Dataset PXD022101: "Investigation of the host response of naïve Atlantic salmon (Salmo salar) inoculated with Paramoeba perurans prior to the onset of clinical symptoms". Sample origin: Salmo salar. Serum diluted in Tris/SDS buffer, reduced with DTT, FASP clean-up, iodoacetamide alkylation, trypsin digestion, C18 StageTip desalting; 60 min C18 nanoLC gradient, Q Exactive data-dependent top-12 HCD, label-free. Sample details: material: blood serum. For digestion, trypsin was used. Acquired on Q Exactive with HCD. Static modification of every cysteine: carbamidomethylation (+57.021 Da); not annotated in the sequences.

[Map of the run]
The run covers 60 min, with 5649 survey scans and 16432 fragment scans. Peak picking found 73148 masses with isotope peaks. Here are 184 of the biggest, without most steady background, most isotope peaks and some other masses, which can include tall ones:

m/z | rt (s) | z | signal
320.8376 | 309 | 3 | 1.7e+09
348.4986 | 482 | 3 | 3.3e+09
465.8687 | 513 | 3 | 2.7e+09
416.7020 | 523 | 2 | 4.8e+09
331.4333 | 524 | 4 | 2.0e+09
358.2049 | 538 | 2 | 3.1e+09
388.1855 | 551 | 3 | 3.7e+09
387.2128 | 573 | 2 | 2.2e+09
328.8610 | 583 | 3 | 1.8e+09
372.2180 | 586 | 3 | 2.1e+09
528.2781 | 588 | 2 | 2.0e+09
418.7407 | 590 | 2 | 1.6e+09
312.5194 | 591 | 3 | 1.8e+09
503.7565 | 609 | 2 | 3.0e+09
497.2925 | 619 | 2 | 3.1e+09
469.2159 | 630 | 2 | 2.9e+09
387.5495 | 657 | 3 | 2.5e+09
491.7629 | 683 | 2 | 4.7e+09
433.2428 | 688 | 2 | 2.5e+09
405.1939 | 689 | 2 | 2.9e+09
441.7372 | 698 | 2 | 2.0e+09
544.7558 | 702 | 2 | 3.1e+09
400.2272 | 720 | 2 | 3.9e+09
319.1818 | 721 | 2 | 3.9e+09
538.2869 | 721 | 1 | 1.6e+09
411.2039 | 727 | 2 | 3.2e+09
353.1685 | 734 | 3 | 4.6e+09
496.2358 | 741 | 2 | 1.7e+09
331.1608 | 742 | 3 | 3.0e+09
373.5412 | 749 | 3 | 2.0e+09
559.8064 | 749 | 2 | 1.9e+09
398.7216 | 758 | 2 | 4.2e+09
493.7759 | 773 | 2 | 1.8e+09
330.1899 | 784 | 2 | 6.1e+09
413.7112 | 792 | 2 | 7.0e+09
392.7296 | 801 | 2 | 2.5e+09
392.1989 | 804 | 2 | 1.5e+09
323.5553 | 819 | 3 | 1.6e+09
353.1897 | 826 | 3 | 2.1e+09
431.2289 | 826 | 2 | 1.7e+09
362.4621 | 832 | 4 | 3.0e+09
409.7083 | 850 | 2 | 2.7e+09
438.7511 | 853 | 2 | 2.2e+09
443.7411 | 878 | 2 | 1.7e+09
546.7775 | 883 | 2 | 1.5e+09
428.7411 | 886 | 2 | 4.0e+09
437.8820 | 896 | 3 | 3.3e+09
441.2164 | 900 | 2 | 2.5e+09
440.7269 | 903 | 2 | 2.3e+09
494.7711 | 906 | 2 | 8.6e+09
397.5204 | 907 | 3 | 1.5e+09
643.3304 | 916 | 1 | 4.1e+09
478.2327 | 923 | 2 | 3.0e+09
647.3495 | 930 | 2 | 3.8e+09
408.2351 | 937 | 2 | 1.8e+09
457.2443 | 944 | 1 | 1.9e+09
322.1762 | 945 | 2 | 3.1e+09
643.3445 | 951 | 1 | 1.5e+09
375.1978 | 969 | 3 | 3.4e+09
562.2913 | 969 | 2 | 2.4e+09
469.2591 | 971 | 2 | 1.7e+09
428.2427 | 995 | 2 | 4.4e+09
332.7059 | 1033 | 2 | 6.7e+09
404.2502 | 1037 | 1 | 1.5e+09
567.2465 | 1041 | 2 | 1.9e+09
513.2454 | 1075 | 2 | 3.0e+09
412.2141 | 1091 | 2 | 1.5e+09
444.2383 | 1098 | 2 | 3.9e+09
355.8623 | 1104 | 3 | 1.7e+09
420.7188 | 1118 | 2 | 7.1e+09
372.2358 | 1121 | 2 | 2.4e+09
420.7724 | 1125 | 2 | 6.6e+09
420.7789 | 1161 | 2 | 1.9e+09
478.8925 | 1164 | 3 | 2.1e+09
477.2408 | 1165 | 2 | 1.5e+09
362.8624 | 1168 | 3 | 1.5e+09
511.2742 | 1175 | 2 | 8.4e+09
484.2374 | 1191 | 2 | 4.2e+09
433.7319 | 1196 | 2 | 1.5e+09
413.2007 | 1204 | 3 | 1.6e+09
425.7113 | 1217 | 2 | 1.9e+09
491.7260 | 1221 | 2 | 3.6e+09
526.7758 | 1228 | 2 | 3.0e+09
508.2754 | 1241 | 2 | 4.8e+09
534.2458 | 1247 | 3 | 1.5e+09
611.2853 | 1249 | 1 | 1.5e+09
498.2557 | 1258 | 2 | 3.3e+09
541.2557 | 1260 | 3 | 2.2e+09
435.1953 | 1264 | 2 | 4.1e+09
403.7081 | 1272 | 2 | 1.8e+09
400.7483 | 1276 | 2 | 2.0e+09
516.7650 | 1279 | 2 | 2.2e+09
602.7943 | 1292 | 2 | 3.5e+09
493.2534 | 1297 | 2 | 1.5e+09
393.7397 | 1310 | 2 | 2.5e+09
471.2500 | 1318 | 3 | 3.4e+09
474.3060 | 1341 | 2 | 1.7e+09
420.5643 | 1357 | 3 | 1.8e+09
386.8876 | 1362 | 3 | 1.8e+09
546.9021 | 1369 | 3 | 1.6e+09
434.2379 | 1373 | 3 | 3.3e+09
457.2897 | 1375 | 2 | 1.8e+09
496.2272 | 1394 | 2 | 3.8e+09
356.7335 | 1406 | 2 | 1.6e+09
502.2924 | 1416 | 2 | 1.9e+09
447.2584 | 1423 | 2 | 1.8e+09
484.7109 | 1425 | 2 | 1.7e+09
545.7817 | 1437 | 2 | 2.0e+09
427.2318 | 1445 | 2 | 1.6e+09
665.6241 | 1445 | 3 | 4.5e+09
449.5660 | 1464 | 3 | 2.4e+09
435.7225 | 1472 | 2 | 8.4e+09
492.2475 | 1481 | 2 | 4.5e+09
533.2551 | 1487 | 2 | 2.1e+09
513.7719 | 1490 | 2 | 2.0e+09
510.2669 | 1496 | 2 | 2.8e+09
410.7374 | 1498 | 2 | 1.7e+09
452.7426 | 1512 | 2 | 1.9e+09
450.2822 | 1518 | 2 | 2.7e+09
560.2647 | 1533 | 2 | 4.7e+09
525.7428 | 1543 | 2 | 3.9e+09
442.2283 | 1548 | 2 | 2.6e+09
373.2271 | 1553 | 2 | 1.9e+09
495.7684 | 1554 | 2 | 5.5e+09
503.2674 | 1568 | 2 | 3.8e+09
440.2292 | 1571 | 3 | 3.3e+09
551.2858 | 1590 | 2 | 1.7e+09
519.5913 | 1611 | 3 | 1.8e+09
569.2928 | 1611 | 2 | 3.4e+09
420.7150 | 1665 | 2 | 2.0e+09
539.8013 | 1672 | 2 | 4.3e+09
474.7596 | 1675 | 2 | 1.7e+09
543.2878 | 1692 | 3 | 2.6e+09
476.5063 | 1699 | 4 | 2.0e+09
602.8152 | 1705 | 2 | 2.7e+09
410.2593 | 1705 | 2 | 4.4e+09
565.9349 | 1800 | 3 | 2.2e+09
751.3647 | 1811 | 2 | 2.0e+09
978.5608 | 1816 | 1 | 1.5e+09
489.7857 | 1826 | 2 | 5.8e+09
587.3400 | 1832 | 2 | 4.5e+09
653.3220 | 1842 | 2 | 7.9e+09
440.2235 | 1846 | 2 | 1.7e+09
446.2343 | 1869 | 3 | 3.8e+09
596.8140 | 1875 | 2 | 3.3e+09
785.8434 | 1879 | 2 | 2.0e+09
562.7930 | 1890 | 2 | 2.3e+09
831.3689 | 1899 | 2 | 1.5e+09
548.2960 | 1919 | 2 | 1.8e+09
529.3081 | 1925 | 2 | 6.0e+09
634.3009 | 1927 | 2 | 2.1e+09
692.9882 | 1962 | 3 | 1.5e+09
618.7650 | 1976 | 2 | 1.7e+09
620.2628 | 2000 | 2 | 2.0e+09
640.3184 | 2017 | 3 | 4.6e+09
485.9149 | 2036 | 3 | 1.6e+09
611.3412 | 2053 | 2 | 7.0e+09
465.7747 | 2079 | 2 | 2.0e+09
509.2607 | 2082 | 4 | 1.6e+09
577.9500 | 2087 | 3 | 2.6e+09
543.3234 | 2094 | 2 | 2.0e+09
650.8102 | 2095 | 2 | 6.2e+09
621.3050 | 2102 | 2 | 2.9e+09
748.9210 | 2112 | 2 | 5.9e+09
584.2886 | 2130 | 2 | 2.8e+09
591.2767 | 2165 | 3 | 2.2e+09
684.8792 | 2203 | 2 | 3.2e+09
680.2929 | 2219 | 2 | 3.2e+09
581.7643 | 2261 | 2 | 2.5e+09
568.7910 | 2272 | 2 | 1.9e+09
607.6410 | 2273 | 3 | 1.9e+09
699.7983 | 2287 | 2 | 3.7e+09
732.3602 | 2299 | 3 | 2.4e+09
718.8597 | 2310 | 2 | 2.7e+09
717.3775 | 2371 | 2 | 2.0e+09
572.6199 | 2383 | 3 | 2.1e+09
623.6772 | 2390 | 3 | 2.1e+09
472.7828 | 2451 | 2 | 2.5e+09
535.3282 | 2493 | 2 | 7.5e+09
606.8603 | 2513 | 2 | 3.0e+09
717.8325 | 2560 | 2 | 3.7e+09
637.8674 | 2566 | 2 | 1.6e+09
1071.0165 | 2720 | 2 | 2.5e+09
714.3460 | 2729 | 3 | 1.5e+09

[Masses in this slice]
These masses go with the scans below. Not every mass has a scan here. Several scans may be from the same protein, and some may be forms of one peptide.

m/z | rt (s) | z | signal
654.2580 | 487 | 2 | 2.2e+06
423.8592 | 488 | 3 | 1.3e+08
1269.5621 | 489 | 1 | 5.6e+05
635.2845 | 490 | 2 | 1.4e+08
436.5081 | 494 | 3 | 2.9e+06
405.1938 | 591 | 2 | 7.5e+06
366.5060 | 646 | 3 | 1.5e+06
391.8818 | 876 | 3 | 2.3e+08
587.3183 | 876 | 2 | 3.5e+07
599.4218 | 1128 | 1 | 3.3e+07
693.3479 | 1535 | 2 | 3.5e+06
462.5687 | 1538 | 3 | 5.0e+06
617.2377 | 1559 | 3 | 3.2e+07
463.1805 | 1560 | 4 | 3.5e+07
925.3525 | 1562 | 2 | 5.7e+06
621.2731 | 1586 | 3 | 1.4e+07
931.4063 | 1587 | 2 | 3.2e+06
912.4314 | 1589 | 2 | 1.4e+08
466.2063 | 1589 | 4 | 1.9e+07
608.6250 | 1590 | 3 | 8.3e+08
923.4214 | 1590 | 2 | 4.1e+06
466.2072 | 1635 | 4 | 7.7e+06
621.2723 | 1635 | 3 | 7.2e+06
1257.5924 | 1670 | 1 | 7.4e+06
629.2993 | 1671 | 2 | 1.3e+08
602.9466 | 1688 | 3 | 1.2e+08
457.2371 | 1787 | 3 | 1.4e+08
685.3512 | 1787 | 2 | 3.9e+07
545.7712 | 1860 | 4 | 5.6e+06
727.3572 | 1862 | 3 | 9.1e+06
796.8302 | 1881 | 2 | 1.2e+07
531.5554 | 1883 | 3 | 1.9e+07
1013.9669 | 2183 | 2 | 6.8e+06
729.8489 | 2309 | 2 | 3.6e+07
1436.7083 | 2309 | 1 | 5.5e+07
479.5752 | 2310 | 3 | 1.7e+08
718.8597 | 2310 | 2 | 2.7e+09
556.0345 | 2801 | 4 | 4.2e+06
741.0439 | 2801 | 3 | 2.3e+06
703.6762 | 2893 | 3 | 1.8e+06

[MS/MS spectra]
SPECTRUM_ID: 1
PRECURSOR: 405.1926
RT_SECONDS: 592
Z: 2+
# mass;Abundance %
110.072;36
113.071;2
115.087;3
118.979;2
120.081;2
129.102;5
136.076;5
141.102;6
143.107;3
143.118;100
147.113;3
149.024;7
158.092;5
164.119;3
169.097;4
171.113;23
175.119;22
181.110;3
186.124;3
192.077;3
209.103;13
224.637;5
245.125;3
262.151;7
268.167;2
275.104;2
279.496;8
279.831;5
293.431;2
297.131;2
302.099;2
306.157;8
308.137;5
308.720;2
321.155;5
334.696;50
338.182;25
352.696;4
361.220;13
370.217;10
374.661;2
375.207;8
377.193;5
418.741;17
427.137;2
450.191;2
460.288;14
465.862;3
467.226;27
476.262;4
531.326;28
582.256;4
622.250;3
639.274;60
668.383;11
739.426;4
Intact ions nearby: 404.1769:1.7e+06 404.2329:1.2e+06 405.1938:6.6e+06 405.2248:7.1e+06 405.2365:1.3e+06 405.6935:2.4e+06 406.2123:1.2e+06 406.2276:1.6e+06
Peak labels: 175.119 y1; 338.182 y2; 467.226 y3; 582.256 y4; 639.274 y5; 171.113 b2; 158.092 y1-NH3; 321.155 y2-NH3; 622.250 y5-NH3; 143.118 a2; 302.099 internal-GDE; 136.076 immonium Y
Match: AVGDEYR [almost certain, 98%]

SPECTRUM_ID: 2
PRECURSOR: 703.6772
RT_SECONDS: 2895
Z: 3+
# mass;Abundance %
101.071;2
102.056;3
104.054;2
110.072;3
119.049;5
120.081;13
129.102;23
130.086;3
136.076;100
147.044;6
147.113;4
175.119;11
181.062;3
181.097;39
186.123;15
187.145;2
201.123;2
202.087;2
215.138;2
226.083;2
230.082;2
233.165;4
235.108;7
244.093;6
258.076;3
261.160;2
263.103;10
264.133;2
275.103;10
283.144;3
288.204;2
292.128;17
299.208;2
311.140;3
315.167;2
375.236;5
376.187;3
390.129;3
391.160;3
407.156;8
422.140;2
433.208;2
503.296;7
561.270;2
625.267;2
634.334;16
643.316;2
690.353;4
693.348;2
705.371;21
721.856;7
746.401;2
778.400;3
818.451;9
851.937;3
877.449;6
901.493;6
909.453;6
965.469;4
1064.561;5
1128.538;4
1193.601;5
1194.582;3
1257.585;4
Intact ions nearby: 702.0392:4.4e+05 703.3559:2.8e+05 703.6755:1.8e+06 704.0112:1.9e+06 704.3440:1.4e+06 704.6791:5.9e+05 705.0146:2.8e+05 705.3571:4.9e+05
Peak labels: 175.119 y1; 288.204 y2; 375.236 y3; 503.296 y4; 634.334 y5; 705.371 y6; 818.451 y7; 1128.538 y9; 1257.585 y10; 693.348 y11++; 721.856 y12++; 778.400 y13++; 851.937 y14++; 909.453 y15++; 292.128 b2; 407.156 b3; 901.493 y8-CH4SO; 1064.561 y9-CH4SO; 1193.601 y10-CH4SO; 746.401 y13-CH4SO++; 877.449 y15-CH4SO++; 275.103 b2-NH3; 390.129 b3-NH3; 264.133 a2; 186.123 internal-GK; 201.123 internal-SL; 233.165 internal-FL-CO; 235.108 internal-DF-CO; 244.093 internal-QD; 261.160 internal-FL; 263.103 internal-DF; 299.208 internal-LGK; 315.167 internal-GKE; 376.187 internal-DFL; 391.160 internal-QDF; 433.208 internal-DFLG; 101.071 immonium Q; 102.056 immonium E; 104.054 immonium M; 120.081 immonium F; 136.076 immonium Y
Match: YQDFLGKEYM(+15.99)IAMQSLR [almost certain, 99%]

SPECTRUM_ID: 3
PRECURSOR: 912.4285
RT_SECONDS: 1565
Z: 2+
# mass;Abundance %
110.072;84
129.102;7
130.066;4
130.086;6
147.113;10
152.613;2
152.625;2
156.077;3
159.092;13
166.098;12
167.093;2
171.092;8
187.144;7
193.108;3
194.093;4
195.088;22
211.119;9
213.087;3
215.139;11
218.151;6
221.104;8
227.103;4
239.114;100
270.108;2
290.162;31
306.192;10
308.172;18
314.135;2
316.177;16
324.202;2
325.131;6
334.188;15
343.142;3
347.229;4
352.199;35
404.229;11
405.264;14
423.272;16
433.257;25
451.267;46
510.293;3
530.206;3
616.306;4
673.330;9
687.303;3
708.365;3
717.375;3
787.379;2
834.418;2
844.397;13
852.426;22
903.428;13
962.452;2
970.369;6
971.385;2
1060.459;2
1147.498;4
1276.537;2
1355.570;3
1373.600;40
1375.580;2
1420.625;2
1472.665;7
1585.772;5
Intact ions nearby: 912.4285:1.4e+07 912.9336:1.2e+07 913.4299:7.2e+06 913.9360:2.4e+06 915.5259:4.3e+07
Peak labels: 147.113 y1; 218.151 y2; 404.229 y3; 616.306 y5; 673.330 y6; 787.379 y7; 844.397 y8; 1060.459 y10; 1147.498 y11; 1276.537 y12; 1373.600 y13; 687.303 y13++; 1472.665 y14; 1585.772 y15; 239.114 b2; 352.199 b3; 451.267 b4; 1420.625 b14; 129.102 y1-H2O; 130.086 y1-NH3; 1355.570 y13-H2O; 221.104 b2-H2O; 334.188 b3-H2O; 433.257 b4-H2O; 962.452 b9-H2O; 211.119 a2; 324.202 a3; 423.272 a4; 903.428 precursor-H2O++; 187.144 internal-TI-CO; 213.087 internal-PD; 215.139 internal-TI; 227.103 internal-PE; 270.108 internal-GPD; 314.135 internal-PES; 530.206 internal-PESTD; 110.072 immonium H; 159.092 immonium W
Match: HTIVPESTDGNGPDWAK [almost certain, 99%]

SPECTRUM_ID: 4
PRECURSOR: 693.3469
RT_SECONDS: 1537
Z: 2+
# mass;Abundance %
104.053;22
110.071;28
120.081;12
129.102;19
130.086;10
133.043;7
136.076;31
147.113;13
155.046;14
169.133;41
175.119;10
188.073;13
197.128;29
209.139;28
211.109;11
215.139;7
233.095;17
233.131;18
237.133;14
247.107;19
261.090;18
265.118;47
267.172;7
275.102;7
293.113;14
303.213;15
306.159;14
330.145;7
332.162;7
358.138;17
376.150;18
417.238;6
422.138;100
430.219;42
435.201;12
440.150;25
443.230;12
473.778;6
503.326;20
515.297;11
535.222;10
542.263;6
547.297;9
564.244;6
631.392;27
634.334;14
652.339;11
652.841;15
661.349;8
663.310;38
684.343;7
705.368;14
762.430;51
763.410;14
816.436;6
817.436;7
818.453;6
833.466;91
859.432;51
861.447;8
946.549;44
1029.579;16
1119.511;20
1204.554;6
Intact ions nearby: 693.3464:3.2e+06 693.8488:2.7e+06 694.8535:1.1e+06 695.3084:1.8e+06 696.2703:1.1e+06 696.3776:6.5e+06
Peak labels: 147.113 y1; 303.213 y2; 503.326 y4; 631.392 y5; 762.430 y6; 833.466 y7; 417.238 y7++; 946.549 y8; 473.778 y8++; 547.297 y9++; 293.113 b2; 440.150 b3; 129.102 y1-H2O; 130.086 y1-NH3; 816.436 y7-NH3; 515.297 y9-CH4SO++; 275.102 b2-H2O; 376.150 b3-CH4SO; 422.138 b3-H2O; 535.222 b4-H2O; 265.118 a2; 661.349 precursor-CH4SO++; 684.343 precursor-H2O++; 332.162 internal-M(+15.99)IA; 104.053 immonium M; 136.076 immonium Y
Match: EYM(+15.99)IAMQSLRK [almost certain, 99%]

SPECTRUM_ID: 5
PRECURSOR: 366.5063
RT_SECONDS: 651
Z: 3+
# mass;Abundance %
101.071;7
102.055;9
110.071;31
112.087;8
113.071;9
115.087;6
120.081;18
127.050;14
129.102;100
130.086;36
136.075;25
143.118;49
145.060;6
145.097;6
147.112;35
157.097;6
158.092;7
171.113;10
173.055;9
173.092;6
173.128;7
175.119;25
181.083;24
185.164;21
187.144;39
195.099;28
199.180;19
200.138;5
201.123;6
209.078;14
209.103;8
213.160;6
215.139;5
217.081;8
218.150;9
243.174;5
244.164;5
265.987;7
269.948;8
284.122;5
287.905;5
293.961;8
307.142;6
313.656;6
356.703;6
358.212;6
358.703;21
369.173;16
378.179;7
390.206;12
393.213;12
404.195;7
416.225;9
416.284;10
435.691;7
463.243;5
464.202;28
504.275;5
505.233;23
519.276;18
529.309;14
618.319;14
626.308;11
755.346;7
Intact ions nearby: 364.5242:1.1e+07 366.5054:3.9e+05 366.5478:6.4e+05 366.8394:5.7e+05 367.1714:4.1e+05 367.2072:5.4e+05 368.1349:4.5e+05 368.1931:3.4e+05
Relative to scan 1, the neutral mass is about 288.13 Da heavier. Shared peaks include that scan's b2. Moved by the same mass: that scan's y1 to 463.243 (y3 here), y2 to 626.308 (y4 here), y3 to 755.346 (y5 here).
Peak labels: 147.112 y1; 307.142 y2; 463.243 y3; 626.308 y4; 313.656 y4++; 755.346 y5; 378.179 y5++; 435.691 y6++; 464.202 y7++; 171.113 b2; 129.102 y1-H2O; 130.086 y1-NH3; 369.173 y5-H2O++; 143.118 a2; 200.138 a3; 102.055 immonium E; 112.087 immonium R-NH3; 136.075 immonium Y
Match: AVGDEYRCK [almost certain, 99%]

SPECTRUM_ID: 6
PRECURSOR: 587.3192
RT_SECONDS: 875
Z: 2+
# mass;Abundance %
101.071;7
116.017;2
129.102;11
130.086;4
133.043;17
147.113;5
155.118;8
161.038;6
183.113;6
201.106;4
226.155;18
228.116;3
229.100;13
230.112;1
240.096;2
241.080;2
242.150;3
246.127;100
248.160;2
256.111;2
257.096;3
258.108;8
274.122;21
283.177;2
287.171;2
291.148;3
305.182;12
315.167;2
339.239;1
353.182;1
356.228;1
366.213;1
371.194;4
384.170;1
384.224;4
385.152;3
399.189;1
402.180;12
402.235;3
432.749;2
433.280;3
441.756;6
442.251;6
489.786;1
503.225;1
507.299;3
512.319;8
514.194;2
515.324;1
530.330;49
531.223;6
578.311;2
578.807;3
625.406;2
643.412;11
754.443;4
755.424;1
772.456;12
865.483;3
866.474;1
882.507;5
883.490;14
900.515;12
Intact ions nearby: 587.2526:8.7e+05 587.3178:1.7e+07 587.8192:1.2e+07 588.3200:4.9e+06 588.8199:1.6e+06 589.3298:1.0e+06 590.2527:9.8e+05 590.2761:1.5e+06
Peak labels: 147.113 y1; 248.160 y2; 305.182 y3; 433.280 y4; 530.330 y5; 643.412 y6; 772.456 y7; 900.515 y8; 507.299 y9++; 274.122 b2; 402.180 b3; 531.223 b4; 129.102 y1-H2O; 130.086 y1-NH3; 287.171 y3-H2O; 512.319 y5-H2O; 625.406 y6-H2O; 754.443 y7-H2O; 755.424 y7-NH3; 882.507 y8-H2O; 883.490 y8-NH3; 441.756 y8-H2O++; 442.251 y8-NH3++; 256.111 b2-H2O; 384.170 b3-H2O; 385.152 b3-NH3; 514.194 b4-NH3; 133.043 a1; 246.127 a2; 503.225 a4; 578.311 precursor-H2O++; 578.807 precursor-NH3++; 226.155 internal-PK; 230.112 internal-QE-CO; 240.096 internal-QE-H2O; 242.150 internal-LQ; 258.108 internal-QE; 283.177 internal-PKG; 339.239 internal-IPK; 353.182 internal-LQE-H2O; 371.194 internal-LQE; 384.224 internal-PKGT; 101.071 immonium Q
Match: CLQEIPKGTK [almost certain, 99%]

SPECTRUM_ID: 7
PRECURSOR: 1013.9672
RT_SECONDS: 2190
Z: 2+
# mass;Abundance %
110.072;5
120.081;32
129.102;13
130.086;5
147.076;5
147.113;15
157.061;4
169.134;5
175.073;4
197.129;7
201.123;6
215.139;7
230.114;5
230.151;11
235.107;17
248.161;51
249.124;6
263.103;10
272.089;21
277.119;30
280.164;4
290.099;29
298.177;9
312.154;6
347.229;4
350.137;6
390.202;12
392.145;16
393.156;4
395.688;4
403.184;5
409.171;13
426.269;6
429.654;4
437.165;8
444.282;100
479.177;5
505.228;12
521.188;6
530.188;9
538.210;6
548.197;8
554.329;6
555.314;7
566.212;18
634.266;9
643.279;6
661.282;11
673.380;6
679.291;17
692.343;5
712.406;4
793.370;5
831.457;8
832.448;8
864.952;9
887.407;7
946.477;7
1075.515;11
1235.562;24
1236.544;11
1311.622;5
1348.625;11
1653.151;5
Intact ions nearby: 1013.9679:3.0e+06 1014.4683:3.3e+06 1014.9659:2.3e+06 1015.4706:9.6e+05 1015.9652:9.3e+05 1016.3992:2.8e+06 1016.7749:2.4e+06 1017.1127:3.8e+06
Peak labels: 147.113 y1; 248.161 y2; 347.229 y3; 444.282 y4; 673.380 y6; 831.457 y8; 946.477 y9; 1075.515 y10; 1235.562 y11; 1348.625 y12; 175.073 b2; 290.099 b3; 437.165 b4; 566.212 b5; 679.291 b6; 129.102 y1-H2O; 130.086 y1-NH3; 230.151 y2-H2O; 426.269 y4-H2O; 554.329 y5-H2O; 555.314 y5-NH3; 157.061 b2-H2O; 272.089 b3-H2O; 548.197 b5-H2O; 661.282 b6-H2O; 147.076 a2; 409.171 a4; 169.134 internal-PV-CO; 197.129 internal-PV; 201.123 internal-VT; 230.114 internal-TQ; 235.107 internal-DF-CO; 249.124 internal-FE-CO; 263.103 internal-DF; 277.119 internal-FE; 280.164 internal-PVT-H2O; 298.177 internal-PVT; 350.137 internal-SDF; 390.202 internal-FEL; 392.145 internal-DFE; 479.177 internal-SDFE; 505.228 internal-DFEL; 120.081 immonium F
Match: SSDFELLCQ(+0.98)DGTTQPVTK [almost certain, 99%]

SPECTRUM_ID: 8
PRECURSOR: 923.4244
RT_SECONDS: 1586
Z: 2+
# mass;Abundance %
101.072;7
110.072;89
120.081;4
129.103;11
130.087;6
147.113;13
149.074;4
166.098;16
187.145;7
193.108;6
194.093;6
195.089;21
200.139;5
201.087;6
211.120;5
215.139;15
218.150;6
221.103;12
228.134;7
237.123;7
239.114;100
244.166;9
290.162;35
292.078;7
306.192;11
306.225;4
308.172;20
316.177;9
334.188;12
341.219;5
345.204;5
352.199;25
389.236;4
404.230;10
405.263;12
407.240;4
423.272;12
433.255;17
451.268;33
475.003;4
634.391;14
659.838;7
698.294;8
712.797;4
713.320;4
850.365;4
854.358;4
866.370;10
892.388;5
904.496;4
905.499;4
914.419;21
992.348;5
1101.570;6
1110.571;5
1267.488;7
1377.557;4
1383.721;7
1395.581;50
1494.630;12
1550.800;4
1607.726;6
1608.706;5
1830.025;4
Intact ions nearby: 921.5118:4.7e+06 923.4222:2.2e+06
Peak labels: 147.113 y1; 218.150 y2; 404.230 y3; 866.370 y8; 1395.581 y13; 698.294 y13++; 1607.726 y15; 239.114 b2; 352.199 b3; 451.268 b4; 850.365 b16++; 129.103 y1-H2O; 130.087 y1-NH3; 200.139 y2-H2O; 221.103 b2-H2O; 334.188 b3-H2O; 433.255 b4-H2O; 211.120 a2; 423.272 a4; 914.419 precursor-H2O++; 187.145 internal-TI-CO; 215.139 internal-TI; 110.072 immonium H
Match: HTIVPESTDGNGPDWAK with a sodium ion in place of a proton (+21.982 Da) (unlocalised) [about even, 40%]

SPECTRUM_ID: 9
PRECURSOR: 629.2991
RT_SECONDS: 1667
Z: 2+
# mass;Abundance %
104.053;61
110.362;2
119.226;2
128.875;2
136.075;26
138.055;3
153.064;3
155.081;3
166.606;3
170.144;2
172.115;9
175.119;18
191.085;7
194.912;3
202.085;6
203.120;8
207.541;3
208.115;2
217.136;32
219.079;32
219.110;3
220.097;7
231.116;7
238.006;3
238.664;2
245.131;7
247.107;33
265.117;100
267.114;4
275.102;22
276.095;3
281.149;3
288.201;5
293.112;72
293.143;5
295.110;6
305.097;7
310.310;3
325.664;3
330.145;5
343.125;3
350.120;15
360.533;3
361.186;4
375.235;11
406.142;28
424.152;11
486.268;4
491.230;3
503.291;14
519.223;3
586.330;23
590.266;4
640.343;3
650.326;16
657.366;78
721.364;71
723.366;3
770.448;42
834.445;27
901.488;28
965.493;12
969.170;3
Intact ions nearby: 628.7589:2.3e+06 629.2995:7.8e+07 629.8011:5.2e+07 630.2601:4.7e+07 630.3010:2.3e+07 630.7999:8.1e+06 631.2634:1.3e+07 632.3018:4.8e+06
Relative to scan 4, the neutral mass is about 128.10 Da lighter. Recurring here: scan 4's b2. Shifted by that mass: scan 4's y2 to 175.119 (y1 here), y4 to 375.235 (y3 here), y5 to 503.291 (y4 here).
Peak labels: 175.119 y1; 288.201 y2; 375.235 y3; 503.291 y4; 650.326 y5; 325.664 y5++; 721.364 y6; 361.186 y6++; 834.445 y7; 965.493 y8; 293.112 b2; 424.152 b3; 486.268 y4-NH3; 586.330 y5-CH4SO; 657.366 y6-CH4SO; 770.448 y7-CH4SO; 901.488 y8-CH4SO; 275.102 b2-H2O; 406.142 b3-H2O; 519.223 b4-H2O; 590.266 b5-H2O; 265.117 a2; 191.085 internal-AM(+15.99)-CO; 217.136 internal-MI-CO; 219.079 internal-AM(+15.99); 245.131 internal-MI; 267.114 internal-YM-CO; 295.110 internal-YM; 104.053 immonium M; 136.075 immonium Y
Match: EYMIAM(+15.99)QSLR [almost certain, 99%]

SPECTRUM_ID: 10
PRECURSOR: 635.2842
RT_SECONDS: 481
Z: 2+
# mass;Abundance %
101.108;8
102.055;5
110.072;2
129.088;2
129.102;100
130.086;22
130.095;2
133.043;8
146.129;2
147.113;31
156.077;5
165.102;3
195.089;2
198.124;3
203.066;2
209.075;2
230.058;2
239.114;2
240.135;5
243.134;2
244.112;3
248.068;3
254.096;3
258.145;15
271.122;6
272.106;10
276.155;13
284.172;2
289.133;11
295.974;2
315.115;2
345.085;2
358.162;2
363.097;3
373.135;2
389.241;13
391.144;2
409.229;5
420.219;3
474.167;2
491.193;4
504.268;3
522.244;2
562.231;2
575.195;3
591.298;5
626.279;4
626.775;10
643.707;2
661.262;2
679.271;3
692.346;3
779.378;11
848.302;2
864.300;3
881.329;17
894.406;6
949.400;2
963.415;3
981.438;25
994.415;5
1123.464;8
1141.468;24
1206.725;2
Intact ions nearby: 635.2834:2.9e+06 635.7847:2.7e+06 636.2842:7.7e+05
Peak labels: 147.113 y1; 276.155 y2; 389.241 y3; 504.268 y4; 591.298 y5; 692.346 y6; 779.378 y7; 894.406 y8; 981.438 y9; 1141.468 y10; 289.133 b2; 491.193 b4; 679.271 b6; 881.329 b8; 994.415 b9; 1123.464 b10; 562.231 b10++; 129.102 y1-H2O; 130.086 y1-NH3; 258.145 y2-H2O; 271.122 b2-H2O; 272.106 b2-NH3; 474.167 b4-NH3; 661.262 b6-H2O; 864.300 b8-NH3; 101.108 a1; 626.279 precursor-H2O++; 626.775 precursor-NH3++; 203.066 internal-SD; 230.058 internal-CS-H2O; 243.134 internal-LE; 248.068 internal-CS; 345.085 internal-CSD-H2O; 358.162 internal-DLE; 363.097 internal-CSD; 391.144 internal-SDST; 102.055 immonium E; 133.043 immonium C(cam)
Match: KCSDSTSDLEK [almost certain, 99%]

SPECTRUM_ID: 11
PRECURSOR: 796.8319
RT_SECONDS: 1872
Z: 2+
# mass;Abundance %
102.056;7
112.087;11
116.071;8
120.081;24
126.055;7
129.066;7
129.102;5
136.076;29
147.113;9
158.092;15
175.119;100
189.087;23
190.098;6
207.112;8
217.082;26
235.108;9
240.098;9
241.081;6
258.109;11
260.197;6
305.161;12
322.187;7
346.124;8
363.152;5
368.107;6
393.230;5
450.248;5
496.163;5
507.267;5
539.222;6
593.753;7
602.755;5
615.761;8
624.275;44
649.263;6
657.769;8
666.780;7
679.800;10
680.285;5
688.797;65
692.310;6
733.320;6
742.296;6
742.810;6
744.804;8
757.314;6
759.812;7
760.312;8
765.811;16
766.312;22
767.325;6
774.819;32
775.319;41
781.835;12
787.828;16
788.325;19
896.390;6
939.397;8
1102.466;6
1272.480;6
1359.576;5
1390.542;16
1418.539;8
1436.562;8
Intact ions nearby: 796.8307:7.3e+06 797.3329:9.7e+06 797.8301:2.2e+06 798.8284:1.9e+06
Peak labels: 175.119 y1; 322.187 y2; 450.248 y4; 688.797 y11++; 217.082 b2; 368.107 b3; 496.163 b4; 1418.539 b12; 158.092 y1-NH3; 305.161 y2-NH3; 680.285 y11-NH3++; 744.804 y12-NH3++; 189.087 a2; 787.828 precursor-H2O++; 788.325 precursor-NH3++; 129.066 internal-GA; 102.056 immonium E; 112.087 immonium R-NH3; 120.081 immonium F; 136.076 immonium Y
Match: SEEQYYGYTGAFR, carrying a sodium ion in place of a proton (+21.982 Da) at an undetermined site [highly likely, 90%]

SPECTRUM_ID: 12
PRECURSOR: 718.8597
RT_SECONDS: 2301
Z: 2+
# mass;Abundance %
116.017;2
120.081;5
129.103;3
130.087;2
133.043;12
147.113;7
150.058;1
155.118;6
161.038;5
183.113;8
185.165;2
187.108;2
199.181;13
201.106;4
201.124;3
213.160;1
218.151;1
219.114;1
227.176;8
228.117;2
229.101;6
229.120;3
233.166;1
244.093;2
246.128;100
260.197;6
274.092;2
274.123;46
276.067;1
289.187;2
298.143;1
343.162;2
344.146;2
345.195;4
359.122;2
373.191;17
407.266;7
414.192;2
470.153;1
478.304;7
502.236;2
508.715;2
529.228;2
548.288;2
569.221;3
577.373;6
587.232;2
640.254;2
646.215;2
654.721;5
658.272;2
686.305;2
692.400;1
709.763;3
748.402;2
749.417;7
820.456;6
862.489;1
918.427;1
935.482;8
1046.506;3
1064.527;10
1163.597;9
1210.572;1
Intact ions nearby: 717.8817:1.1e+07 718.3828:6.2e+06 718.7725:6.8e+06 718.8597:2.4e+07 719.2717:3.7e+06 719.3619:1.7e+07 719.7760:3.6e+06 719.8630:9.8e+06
Peak labels: 147.113 y1; 260.197 y2; 407.266 y3; 478.304 y4; 577.373 y5; 692.400 y6; 749.417 y7; 820.456 y8; 935.482 y9; 1064.527 y10; 1163.597 y11; 274.123 b2; 373.191 b3; 502.236 b4; 129.103 y1-H2O; 130.087 y1-NH3; 133.043 a1; 246.128 a2; 345.195 a3; 185.165 internal-LV-CO; 201.124 internal-VE-CO; 213.160 internal-LV; 219.114 internal-AF; 229.120 internal-VE; 244.093 internal-DAG; 343.162 internal-AGDV; 344.146 internal-VED; 359.122 internal-DAGD; 120.081 immonium F
Match: CLVEDAGDVAFIK [almost certain, 99%]
Likely interfering peptide: LLADCITVCVAAK/2 at m/z 717.38, with 218.151 y2; 227.176 b2; 289.187 y3; 548.288 y5; 748.402 y7; 1046.506 b9

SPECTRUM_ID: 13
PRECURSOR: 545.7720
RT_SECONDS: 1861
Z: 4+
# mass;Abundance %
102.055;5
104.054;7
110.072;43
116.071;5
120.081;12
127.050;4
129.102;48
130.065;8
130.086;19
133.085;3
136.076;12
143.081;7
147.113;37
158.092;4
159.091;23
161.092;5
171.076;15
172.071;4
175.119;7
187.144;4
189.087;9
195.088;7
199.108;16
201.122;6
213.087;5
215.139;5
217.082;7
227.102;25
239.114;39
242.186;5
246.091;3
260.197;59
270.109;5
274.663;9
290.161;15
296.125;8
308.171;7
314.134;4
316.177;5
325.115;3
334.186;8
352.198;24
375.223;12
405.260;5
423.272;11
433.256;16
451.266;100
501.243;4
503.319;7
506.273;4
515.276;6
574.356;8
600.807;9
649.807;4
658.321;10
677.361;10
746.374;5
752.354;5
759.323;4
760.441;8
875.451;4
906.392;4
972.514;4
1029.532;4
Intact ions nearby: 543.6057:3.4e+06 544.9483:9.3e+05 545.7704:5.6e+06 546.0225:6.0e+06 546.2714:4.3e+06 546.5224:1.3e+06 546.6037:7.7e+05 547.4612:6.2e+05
Compared with scan 3, this peptide measures about 356.22 Da heavier. Recurring here: scan 3's b2, b3, b4 and y1. Moved by the same mass: that scan's y2 to 574.356 (y5 here), y3 to 760.441 (y6 here), y5 to 972.514 (y8 here), y6 to 1029.532 (y9 here).
Peak labels: 147.113 y1; 260.197 y2; 375.223 y3; 503.319 y4; 574.356 y5; 760.441 y6; 972.514 y8; 1029.532 y9; 515.276 y9++; 600.807 y11++; 658.321 y12++; 752.354 y14++; 239.114 b2; 352.198 b3; 451.266 b4; 274.663 b5++; 677.361 b6; 129.102 y1-H2O; 130.086 y1-NH3; 242.186 y2-H2O; 649.807 y12-NH3++; 334.186 b3-H2O; 433.256 b4-H2O; 423.272 a4; 161.092 internal-ST-CO; 171.076 internal-ST-H2O; 172.071 internal-GN; 187.144 internal-TI-CO; 189.087 internal-ST; 199.108 internal-PE-CO; 213.087 internal-PD; 215.139 internal-TI; 217.082 internal-ES; 227.102 internal-PE; 270.109 internal-GPD; 296.125 internal-PES-H2O; 314.134 internal-PES; 501.243 internal-DWAK; 102.055 immonium E; 110.072 immonium H; 159.091 immonium W
Match: HTIVPESTDGNGPDWAKDLK [almost certain, 99%]

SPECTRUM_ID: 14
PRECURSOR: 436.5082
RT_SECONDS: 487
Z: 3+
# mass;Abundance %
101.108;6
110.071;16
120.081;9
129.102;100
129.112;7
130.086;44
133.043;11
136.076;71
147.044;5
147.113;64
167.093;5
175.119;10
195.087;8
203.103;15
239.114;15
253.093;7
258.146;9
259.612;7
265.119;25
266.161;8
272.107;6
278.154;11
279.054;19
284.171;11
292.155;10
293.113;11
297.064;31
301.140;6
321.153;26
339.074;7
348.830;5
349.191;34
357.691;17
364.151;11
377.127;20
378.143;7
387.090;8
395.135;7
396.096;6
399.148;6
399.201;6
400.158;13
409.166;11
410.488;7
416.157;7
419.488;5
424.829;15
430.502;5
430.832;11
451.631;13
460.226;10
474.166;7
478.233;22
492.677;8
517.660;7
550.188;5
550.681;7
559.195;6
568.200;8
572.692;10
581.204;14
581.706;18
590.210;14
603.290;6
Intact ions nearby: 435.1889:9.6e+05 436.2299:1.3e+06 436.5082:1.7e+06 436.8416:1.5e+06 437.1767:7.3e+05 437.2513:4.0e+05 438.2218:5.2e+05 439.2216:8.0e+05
Peak labels: 147.113 y1; 409.166 y7++; 590.210 y10++; 581.204 b10++; 129.102 y1-H2O; 130.086 y1-NH3; 258.146 y2-H2O; 400.158 y7-H2O++; 581.706 y10-NH3++; 272.107 b2-NH3; 474.166 b4-NH3; 451.631 b8-NH3++; 572.692 b10-NH3++; 101.108 a1; 430.502 precursor-H2O+++; 430.832 precursor-NH3+++; 133.043 immonium C(cam)
Match: KCSDSTSDLEK with a calcium ion in place of two protons (+37.947 Da); the site is not settled [about even, 40%]

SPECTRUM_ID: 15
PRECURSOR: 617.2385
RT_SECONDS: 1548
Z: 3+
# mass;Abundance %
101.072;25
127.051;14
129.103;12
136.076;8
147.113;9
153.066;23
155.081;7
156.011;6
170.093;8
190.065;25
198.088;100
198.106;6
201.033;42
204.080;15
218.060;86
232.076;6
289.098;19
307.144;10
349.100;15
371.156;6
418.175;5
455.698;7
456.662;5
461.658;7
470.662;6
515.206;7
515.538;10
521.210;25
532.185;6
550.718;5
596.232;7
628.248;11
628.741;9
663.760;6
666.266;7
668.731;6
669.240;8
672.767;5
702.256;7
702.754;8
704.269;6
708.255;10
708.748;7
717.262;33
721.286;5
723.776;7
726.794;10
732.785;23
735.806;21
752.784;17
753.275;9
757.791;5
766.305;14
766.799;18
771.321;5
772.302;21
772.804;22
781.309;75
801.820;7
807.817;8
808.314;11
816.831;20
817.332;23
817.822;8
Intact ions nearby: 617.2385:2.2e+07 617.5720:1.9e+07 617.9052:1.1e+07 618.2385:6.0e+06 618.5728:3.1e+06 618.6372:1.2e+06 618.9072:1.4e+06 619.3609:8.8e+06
Peak labels: 147.113 y1; 307.144 y2; 666.266 y5; 455.698 y7++; 704.269 y12++; 732.785 y13++; 781.309 y14++; 521.210 y14+++; 816.831 y15++; 218.060 b2; 289.098 b3; 129.103 y1-H2O; 418.175 y3-NH3; 723.776 y13-H2O++; 772.302 y14-H2O++; 772.804 y14-NH3++; 807.817 y15-H2O++; 808.314 y15-NH3++; 190.065 a2; 101.072 immonium Q; 817.332 y15++ M+1
Match: GCAPGSEVGSPFCAQCK and a potassium ion in place of a proton (+37.956 Da), position not fixed by the fragments [highly likely, 90%]

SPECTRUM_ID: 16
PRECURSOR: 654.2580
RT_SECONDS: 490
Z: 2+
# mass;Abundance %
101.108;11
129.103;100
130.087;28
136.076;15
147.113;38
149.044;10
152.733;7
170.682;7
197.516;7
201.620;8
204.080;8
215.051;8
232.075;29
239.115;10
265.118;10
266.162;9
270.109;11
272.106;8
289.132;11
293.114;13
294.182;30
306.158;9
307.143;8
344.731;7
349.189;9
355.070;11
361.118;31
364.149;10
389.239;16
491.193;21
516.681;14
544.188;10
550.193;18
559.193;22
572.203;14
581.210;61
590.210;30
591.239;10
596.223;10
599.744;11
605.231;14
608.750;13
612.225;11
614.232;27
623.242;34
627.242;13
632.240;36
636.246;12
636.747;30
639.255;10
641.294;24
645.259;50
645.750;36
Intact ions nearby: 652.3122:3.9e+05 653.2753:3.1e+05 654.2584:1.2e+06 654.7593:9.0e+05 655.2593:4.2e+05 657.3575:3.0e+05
Against scan 10, the neutral mass is about 37.95 Da heavier. The peaks in common include scan 10's b2, b4, y1 and y3. Moved by the same mass, divided by the ion's charge: that scan's b10++ to 581.210.
Peak labels: 147.113 y1; 389.239 y3; 590.210 y10++; 289.132 b2; 491.193 b4; 516.681 b9++; 581.210 b10++; 129.103 y1-H2O; 130.087 y1-NH3; 612.225 y5-NH3; 272.106 b2-NH3; 572.203 b10-H2O++; 101.108 a1; 645.259 precursor-H2O++; 645.750 precursor-NH3++
Match: KCSDSTSDLEK with a calcium ion in place of two protons (+37.947 Da) (unlocalised) [highly likely, 90%]

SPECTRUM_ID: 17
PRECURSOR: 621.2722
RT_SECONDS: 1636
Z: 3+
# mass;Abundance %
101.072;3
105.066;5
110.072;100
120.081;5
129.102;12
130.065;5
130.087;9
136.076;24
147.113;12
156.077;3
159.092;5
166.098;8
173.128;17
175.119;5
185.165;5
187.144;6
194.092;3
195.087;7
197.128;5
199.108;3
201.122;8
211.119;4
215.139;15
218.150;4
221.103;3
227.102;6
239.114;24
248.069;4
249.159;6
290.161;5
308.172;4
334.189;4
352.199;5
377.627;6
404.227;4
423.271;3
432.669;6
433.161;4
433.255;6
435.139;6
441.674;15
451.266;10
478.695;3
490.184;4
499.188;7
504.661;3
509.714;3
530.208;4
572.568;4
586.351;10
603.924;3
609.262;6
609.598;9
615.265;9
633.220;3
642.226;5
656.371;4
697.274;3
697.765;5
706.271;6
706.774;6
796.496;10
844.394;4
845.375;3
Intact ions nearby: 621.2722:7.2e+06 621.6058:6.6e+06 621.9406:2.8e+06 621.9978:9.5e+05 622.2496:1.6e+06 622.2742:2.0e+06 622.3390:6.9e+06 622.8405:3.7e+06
Compared with scan 3, the neutral mass is about 37.95 Da heavier. Shared peaks include scan 3's b2, b3, b4, y1, y2, y3 and y8. Moved by the same mass, divided by the ion's charge: that scan's y13++ to 706.271.
Peak labels: 147.113 y1; 218.150 y2; 404.227 y3; 844.394 y8; 499.188 y9++; 706.271 y13++; 239.114 b2; 352.199 b3; 451.266 b4; 509.714 b9++; 129.102 y1-H2O; 130.087 y1-NH3; 201.122 y2-NH3; 490.184 y9-H2O++; 697.274 y13-H2O++; 697.765 y13-NH3++; 221.103 b2-H2O; 334.189 b3-H2O; 433.255 b4-H2O; 211.119 a2; 423.271 a4; 615.265 precursor-H2O+++; 187.144 internal-TI-CO; 197.128 internal-VP; 199.108 internal-PE-CO; 215.139 internal-TI; 227.102 internal-PE; 110.072 immonium H; 159.092 immonium W; 706.774 y13++ M+1
Match: HTIVPESTDGNGPDWAK and a calcium ion in place of two protons (+37.947 Da), position not fixed by the fragments [highly likely, 90%]

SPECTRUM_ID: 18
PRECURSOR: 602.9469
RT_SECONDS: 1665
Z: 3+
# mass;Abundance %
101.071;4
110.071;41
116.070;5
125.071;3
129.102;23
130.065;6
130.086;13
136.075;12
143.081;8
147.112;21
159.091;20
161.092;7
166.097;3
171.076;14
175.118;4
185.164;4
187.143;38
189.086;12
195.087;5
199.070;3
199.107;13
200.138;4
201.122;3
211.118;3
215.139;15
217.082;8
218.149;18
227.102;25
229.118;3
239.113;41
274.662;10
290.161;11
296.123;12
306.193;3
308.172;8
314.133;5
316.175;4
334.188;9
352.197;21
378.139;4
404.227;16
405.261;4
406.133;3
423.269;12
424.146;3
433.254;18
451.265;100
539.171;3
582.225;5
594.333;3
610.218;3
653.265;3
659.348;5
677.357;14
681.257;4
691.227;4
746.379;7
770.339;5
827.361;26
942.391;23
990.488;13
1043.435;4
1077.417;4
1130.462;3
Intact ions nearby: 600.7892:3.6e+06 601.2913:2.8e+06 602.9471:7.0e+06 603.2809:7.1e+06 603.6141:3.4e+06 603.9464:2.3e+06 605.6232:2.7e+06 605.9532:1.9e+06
Relative to scan 3, the neutral mass is about 17.02 Da lighter. Shared peaks include scan 3's b2, b3, b4, y1, y2 and y3. Shifted by that mass: that scan's y7 to 770.339, y8 to 827.361, y10 to 1043.435, y11 to 1130.462.
Peak labels: 147.112 y1; 218.149 y2; 404.227 y3; 770.339 y7; 827.361 y8; 942.391 y9; 1043.435 y10; 1130.462 y11; 239.113 b2; 352.197 b3; 451.265 b4; 274.662 b5++; 677.357 b6; 129.102 y1-H2O; 130.086 y1-NH3; 200.138 y2-H2O; 201.122 y2-NH3; 334.188 b3-H2O; 433.254 b4-H2O; 659.348 b6-H2O; 746.379 b7-H2O; 211.118 a2; 423.269 a4; 161.092 internal-ST-CO; 171.076 internal-ST-H2O; 187.143 internal-TI-CO; 189.086 internal-ST; 199.070 internal-ES-H2O; 199.107 internal-PE-CO; 215.139 internal-TI; 217.082 internal-ES; 227.102 internal-PE; 296.123 internal-PES-H2O; 314.133 internal-PES; 110.071 immonium H; 159.091 immonium W
Match: HTIVPESTDGN(-17.03)GPDWAK [more likely than not, 70%]

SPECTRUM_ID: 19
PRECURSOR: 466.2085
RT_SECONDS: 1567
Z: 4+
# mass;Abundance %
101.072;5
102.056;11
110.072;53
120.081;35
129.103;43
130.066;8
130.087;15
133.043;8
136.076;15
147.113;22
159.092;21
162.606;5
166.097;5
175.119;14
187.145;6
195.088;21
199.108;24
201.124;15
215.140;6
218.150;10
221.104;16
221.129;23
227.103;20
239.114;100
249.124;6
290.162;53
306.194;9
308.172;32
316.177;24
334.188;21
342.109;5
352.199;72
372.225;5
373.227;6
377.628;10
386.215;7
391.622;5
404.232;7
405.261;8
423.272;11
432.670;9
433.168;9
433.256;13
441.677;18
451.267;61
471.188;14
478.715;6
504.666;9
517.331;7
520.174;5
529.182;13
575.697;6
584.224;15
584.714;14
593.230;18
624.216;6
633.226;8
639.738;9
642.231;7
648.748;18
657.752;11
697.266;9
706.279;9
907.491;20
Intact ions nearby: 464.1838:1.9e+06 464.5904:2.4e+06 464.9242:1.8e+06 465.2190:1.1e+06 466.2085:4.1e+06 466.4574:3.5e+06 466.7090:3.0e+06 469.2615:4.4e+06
Relative to scan 3, the neutral mass is about 37.96 Da heavier. The peaks in common include scan 3's b2, b3, b4, y1, y2 and y3. Moved by the same mass, divided by the ion's charge: that scan's y13++ to 706.279.
Peak labels: 147.113 y1; 218.150 y2; 404.232 y3; 441.677 y8++; 593.230 y11++; 657.752 y12++; 706.279 y13++; 239.114 b2; 352.199 b3; 451.267 b4; 129.103 y1-H2O; 130.087 y1-NH3; 201.124 y2-NH3; 432.670 y8-H2O++; 433.168 y8-NH3++; 584.224 y11-H2O++; 584.714 y11-NH3++; 648.748 y12-H2O++; 221.104 b2-H2O; 334.188 b3-H2O; 433.256 b4-H2O; 423.272 a4; 187.145 internal-TI-CO; 199.108 internal-PE-CO; 215.140 internal-TI; 227.103 internal-PE; 102.056 immonium E; 110.072 immonium H; 159.092 immonium W
Match: HTIVPESTDGNGPDWAK with a potassium ion in place of a proton (+37.956 Da) (unlocalised) [highly likely, 90%]

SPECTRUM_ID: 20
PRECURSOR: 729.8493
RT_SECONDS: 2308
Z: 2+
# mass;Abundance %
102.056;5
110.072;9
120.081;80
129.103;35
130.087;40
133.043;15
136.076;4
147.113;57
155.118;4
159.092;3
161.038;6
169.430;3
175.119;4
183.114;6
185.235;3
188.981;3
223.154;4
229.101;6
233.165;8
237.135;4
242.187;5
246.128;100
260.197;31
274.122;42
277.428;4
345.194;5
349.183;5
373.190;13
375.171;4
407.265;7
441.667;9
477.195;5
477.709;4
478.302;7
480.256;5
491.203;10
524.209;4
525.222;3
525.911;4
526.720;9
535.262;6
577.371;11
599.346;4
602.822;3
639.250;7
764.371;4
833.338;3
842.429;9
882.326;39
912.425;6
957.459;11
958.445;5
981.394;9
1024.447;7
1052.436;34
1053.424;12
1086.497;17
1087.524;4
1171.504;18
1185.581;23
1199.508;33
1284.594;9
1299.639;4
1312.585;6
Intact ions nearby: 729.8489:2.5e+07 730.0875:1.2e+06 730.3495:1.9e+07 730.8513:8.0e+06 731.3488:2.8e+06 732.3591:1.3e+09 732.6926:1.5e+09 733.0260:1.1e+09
Against scan 12, the neutral mass is about 21.98 Da heavier. Recurring here: scan 12's b2, b3, y1, y2, y3, y4 and y5. Moved by the same mass: that scan's b4 to 524.209, y10 to 1086.497, y11 to 1185.581.
Peak labels: 147.113 y1; 260.197 y2; 407.265 y3; 478.302 y4; 577.371 y5; 1086.497 y10; 1185.581 y11; 274.122 b2; 373.190 b3; 524.209 b4; 639.250 b5; 882.326 b8; 981.394 b9; 1052.436 b10; 1199.508 b11; 1312.585 b12; 129.103 y1-H2O; 130.087 y1-NH3; 242.187 y2-H2O; 133.043 a1; 246.128 a2; 345.194 a3; 1171.504 a11; 1284.594 a12; 120.081 immonium F
Match: CLVEDAGDVAFIK and a sodium ion in place of a proton (+21.982 Da), position not fixed by the fragments [highly likely, 90%]

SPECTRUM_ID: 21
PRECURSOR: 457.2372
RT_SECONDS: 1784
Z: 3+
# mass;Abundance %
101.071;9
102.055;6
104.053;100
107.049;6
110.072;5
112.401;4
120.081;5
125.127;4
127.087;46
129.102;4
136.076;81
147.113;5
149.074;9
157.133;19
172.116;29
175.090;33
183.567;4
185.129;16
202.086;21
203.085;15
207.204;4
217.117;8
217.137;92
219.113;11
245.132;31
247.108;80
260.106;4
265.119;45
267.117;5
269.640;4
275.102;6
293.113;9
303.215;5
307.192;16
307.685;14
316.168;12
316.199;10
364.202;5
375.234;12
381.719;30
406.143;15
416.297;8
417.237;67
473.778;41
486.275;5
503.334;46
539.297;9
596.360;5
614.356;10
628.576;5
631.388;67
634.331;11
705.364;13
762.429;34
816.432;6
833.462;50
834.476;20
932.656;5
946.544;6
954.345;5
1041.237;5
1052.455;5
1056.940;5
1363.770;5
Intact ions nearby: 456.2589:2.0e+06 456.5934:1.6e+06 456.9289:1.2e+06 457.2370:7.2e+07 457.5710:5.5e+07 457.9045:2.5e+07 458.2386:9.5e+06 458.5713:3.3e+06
Against scan 4, the neutral mass is about 15.99 Da lighter. The peaks in common include scan 4's y2, y4, y5, y6, y7, y7++, y8 and y8++. Shifted by that mass, divided by the ion's charge: scan 4's y9++ to 539.297.
Peak labels: 147.113 y1; 303.215 y2; 416.297 y3; 503.334 y4; 631.388 y5; 316.199 y5++; 762.429 y6; 381.719 y6++; 833.462 y7; 417.237 y7++; 946.544 y8; 473.778 y8++; 539.297 y9++; 293.113 b2; 129.102 y1-H2O; 614.356 y5-NH3; 307.192 y5-H2O++; 307.685 y5-NH3++; 816.432 y7-NH3; 275.102 b2-H2O; 406.143 b3-H2O; 102.055 a1; 265.119 a2; 157.133 internal-IA-CO; 175.090 internal-AM-CO; 185.129 internal-IA; 203.085 internal-AM; 217.137 internal-MI-CO; 245.132 internal-MI; 260.106 internal-MQ; 316.168 internal-MIA; 101.071 immonium Q; 104.053 immonium M; 136.076 immonium Y
Match: EYMIAMQSLRK [almost certain, 99%]

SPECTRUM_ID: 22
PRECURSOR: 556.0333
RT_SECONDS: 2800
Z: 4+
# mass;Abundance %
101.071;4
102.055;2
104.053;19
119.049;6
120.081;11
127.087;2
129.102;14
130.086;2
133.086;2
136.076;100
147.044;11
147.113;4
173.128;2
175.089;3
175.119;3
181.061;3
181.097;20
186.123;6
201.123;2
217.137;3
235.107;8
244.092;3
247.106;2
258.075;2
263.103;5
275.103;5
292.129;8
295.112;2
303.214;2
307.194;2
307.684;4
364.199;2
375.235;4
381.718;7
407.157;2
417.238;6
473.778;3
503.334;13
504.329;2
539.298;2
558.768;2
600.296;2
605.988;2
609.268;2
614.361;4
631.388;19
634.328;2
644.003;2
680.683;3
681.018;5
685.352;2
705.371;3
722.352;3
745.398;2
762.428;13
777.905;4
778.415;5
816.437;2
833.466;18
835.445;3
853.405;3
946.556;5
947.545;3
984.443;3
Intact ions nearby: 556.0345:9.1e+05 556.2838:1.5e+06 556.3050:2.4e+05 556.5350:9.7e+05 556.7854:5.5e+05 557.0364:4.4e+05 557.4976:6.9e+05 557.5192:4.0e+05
Compared with scan 21, this peptide measures about 851.41 Da heavier. Recurring here: scan 21's y5, y6, y6++, y7, y7++, y8, y8++ and y9++.
Peak labels: 147.113 y1; 303.214 y2; 503.334 y4; 631.388 y5; 762.428 y6; 381.718 y6++; 833.466 y7; 417.238 y7++; 946.556 y8; 473.778 y8++; 539.298 y9++; 685.352 y11++; 777.905 y13++; 644.003 y16+++; 292.129 b2; 407.157 b3; 129.102 y1-H2O; 130.086 y1-NH3; 614.361 y5-NH3; 307.194 y5-H2O++; 307.684 y5-NH3++; 745.398 y6-NH3; 816.437 y7-NH3; 275.103 b2-NH3; 173.128 internal-SL-CO; 186.123 internal-GK; 201.123 internal-SL; 235.107 internal-DF-CO; 244.092 internal-QD; 263.103 internal-DF; 295.112 internal-YM; 101.071 immonium Q; 102.055 immonium E; 104.053 immonium M; 120.081 immonium F; 136.076 immonium Y
Match: YQDFLGKEYMIAMQSLRK [almost certain, 99%]

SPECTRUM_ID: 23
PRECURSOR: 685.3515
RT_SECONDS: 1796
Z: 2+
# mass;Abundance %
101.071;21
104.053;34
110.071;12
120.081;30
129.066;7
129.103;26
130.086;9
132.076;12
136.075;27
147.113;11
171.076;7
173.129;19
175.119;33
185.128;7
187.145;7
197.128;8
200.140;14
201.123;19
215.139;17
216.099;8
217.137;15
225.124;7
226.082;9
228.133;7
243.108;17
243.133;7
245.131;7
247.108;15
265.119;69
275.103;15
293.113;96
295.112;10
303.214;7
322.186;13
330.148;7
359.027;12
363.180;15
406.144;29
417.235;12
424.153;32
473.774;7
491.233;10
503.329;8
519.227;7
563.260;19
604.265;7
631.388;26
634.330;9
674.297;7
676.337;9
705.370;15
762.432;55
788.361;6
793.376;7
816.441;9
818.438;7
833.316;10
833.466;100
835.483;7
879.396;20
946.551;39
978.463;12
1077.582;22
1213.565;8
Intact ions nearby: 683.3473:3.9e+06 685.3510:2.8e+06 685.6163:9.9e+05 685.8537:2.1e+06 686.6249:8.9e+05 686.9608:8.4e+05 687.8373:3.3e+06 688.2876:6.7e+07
The same neutral mass as scan 21, at another charge and at about the same time. Shared peaks include scan 21's y2, y4, y5, y6, y7, y7++, y8 and y8++.
Peak labels: 147.113 y1; 303.214 y2; 503.329 y4; 631.388 y5; 762.432 y6; 833.466 y7; 417.235 y7++; 946.551 y8; 473.774 y8++; 1077.582 y9; 293.113 b2; 424.153 b3; 129.103 y1-H2O; 130.086 y1-NH3; 816.441 y7-NH3; 275.103 b2-H2O; 406.144 b3-H2O; 519.227 b4-H2O; 265.119 a2; 173.129 internal-SL-CO; 185.128 internal-IA; 201.123 internal-SL; 216.099 internal-QS; 217.137 internal-MI-CO; 245.131 internal-MI; 295.112 internal-YM; 101.071 immonium Q; 104.053 immonium M; 136.075 immonium Y
Match: EYMIAMQSLRK [almost certain, 99%]

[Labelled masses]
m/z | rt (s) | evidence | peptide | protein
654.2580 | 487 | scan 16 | KCSDSTSDLEK, carrying a calcium ion in place of two protons (+37.947 Da) at an undetermined site | tf1 (or a close relative)
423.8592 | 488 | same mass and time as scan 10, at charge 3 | KCSDSTSDLEK | tf1 (or a close relative)
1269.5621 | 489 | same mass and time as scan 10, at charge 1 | KCSDSTSDLEK | tf1 (or a close relative)
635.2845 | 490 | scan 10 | KCSDSTSDLEK | tf1 (or a close relative)
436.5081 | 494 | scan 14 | KCSDSTSDLEK with a calcium ion in place of two protons (+37.947 Da); the site is not settled (only a guess) | tf1 (or a close relative), if the peptide is right
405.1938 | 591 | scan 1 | AVGDEYR | tf1
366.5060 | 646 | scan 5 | AVGDEYRCK | tf1
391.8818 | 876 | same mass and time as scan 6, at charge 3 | CLQEIPKGTK | tf1 (or a close relative)
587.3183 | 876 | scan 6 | CLQEIPKGTK | tf1 (or a close relative)
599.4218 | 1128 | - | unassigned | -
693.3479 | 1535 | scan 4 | EYM(+15.99)IAMQSLRK | tf1 (or a close relative)
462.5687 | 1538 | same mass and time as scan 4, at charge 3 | EYM(+15.99)IAMQSLRK | tf1 (or a close relative)
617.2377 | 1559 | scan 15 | GCAPGSEVGSPFCAQCK + a potassium ion in place of a proton (+37.956 Da) (site open) | tf1 (or a close relative)
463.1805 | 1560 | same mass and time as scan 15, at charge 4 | GCAPGSEVGSPFCAQCK, carrying a potassium ion in place of a proton (+37.956 Da) at an undetermined site | tf1 (or a close relative)
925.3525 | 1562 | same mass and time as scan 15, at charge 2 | GCAPGSEVGSPFCAQCK with a potassium ion in place of a proton (+37.956 Da); the site is not settled | tf1 (or a close relative)
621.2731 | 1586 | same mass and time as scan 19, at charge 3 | HTIVPESTDGNGPDWAK with a potassium ion in place of a proton (+37.956 Da); the site is not settled | tf1 (or a close relative)
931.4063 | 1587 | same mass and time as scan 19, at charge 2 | HTIVPESTDGNGPDWAK, carrying a potassium ion in place of a proton (+37.956 Da) at an undetermined site | tf1 (or a close relative)
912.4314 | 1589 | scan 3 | HTIVPESTDGNGPDWAK | tf1 (or a close relative)
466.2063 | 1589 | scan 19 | HTIVPESTDGNGPDWAK + a potassium ion in place of a proton (+37.956 Da) (site open) | tf1 (or a close relative)
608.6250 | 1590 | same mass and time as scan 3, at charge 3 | HTIVPESTDGNGPDWAK | tf1 (or a close relative)
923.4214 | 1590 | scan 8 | HTIVPESTDGNGPDWAK with a sodium ion in place of a proton (+21.982 Da) (unlocalised) (only a guess) | tf1 (or a close relative), if the peptide is right
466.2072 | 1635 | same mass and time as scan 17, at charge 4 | HTIVPESTDGNGPDWAK + a calcium ion in place of two protons (+37.947 Da) (site open) | tf1 (or a close relative)
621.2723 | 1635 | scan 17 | HTIVPESTDGNGPDWAK plus a calcium ion in place of two protons (+37.947 Da), site not determined | tf1 (or a close relative)
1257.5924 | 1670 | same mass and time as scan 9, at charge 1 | EYMIAM(+15.99)QSLR | tf1 (or a close relative)
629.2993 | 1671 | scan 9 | EYMIAM(+15.99)QSLR | tf1 (or a close relative)
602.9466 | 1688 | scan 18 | HTIVPESTDGN(-17.03)GPDWAK (uncertain) | tf1 (or a close relative), if the peptide is right
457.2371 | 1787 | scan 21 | EYMIAMQSLRK | tf1 (or a close relative)
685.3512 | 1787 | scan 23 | EYMIAMQSLRK | tf1 (or a close relative)
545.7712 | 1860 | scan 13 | HTIVPESTDGNGPDWAKDLK | tf1 (or a close relative)
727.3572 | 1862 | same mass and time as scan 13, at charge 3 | HTIVPESTDGNGPDWAKDLK | tf1 (or a close relative)
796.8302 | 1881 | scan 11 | SEEQYYGYTGAFR with a sodium ion in place of a proton (+21.982 Da) (unlocalised) | tf1 (or a close relative)
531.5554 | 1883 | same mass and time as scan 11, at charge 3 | SEEQYYGYTGAFR, carrying a sodium ion in place of a proton (+21.982 Da) at an undetermined site | tf1 (or a close relative)
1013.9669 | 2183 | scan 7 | SSDFELLCQ(+0.98)DGTTQPVTK | tf1 (or a close relative)
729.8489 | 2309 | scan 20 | CLVEDAGDVAFIK and a sodium ion in place of a proton (+21.982 Da), position not fixed by the fragments | tf1 (or a close relative)
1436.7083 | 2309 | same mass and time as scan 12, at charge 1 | CLVEDAGDVAFIK | tf1 (or a close relative)
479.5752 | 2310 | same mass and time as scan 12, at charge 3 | CLVEDAGDVAFIK | tf1 (or a close relative)
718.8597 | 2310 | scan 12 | CLVEDAGDVAFIK | tf1 (or a close relative)
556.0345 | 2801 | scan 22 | YQDFLGKEYMIAMQSLRK | tf1 (or a close relative)
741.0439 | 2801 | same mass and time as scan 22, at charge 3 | YQDFLGKEYMIAMQSLRK | tf1 (or a close relative)
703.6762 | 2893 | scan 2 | YQDFLGKEYM(+15.99)IAMQSLR | tf1 (or a close relative)

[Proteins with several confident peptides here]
- Scans 1, 2, 3, 4, 5, 6, 7, 9, 10, 11, 12, 13, 15, 16, 17, 19, 20, 21, 22 and 23: 14 peptides of Serotransferrin-1 (tf1, P80426). These scans cover residues 484-500, 505-513, 516-579 and 642-679 of its 690 residues. 12 of the peptides could also come from a close relative. Scans 8, 14 and 18 may belong here too.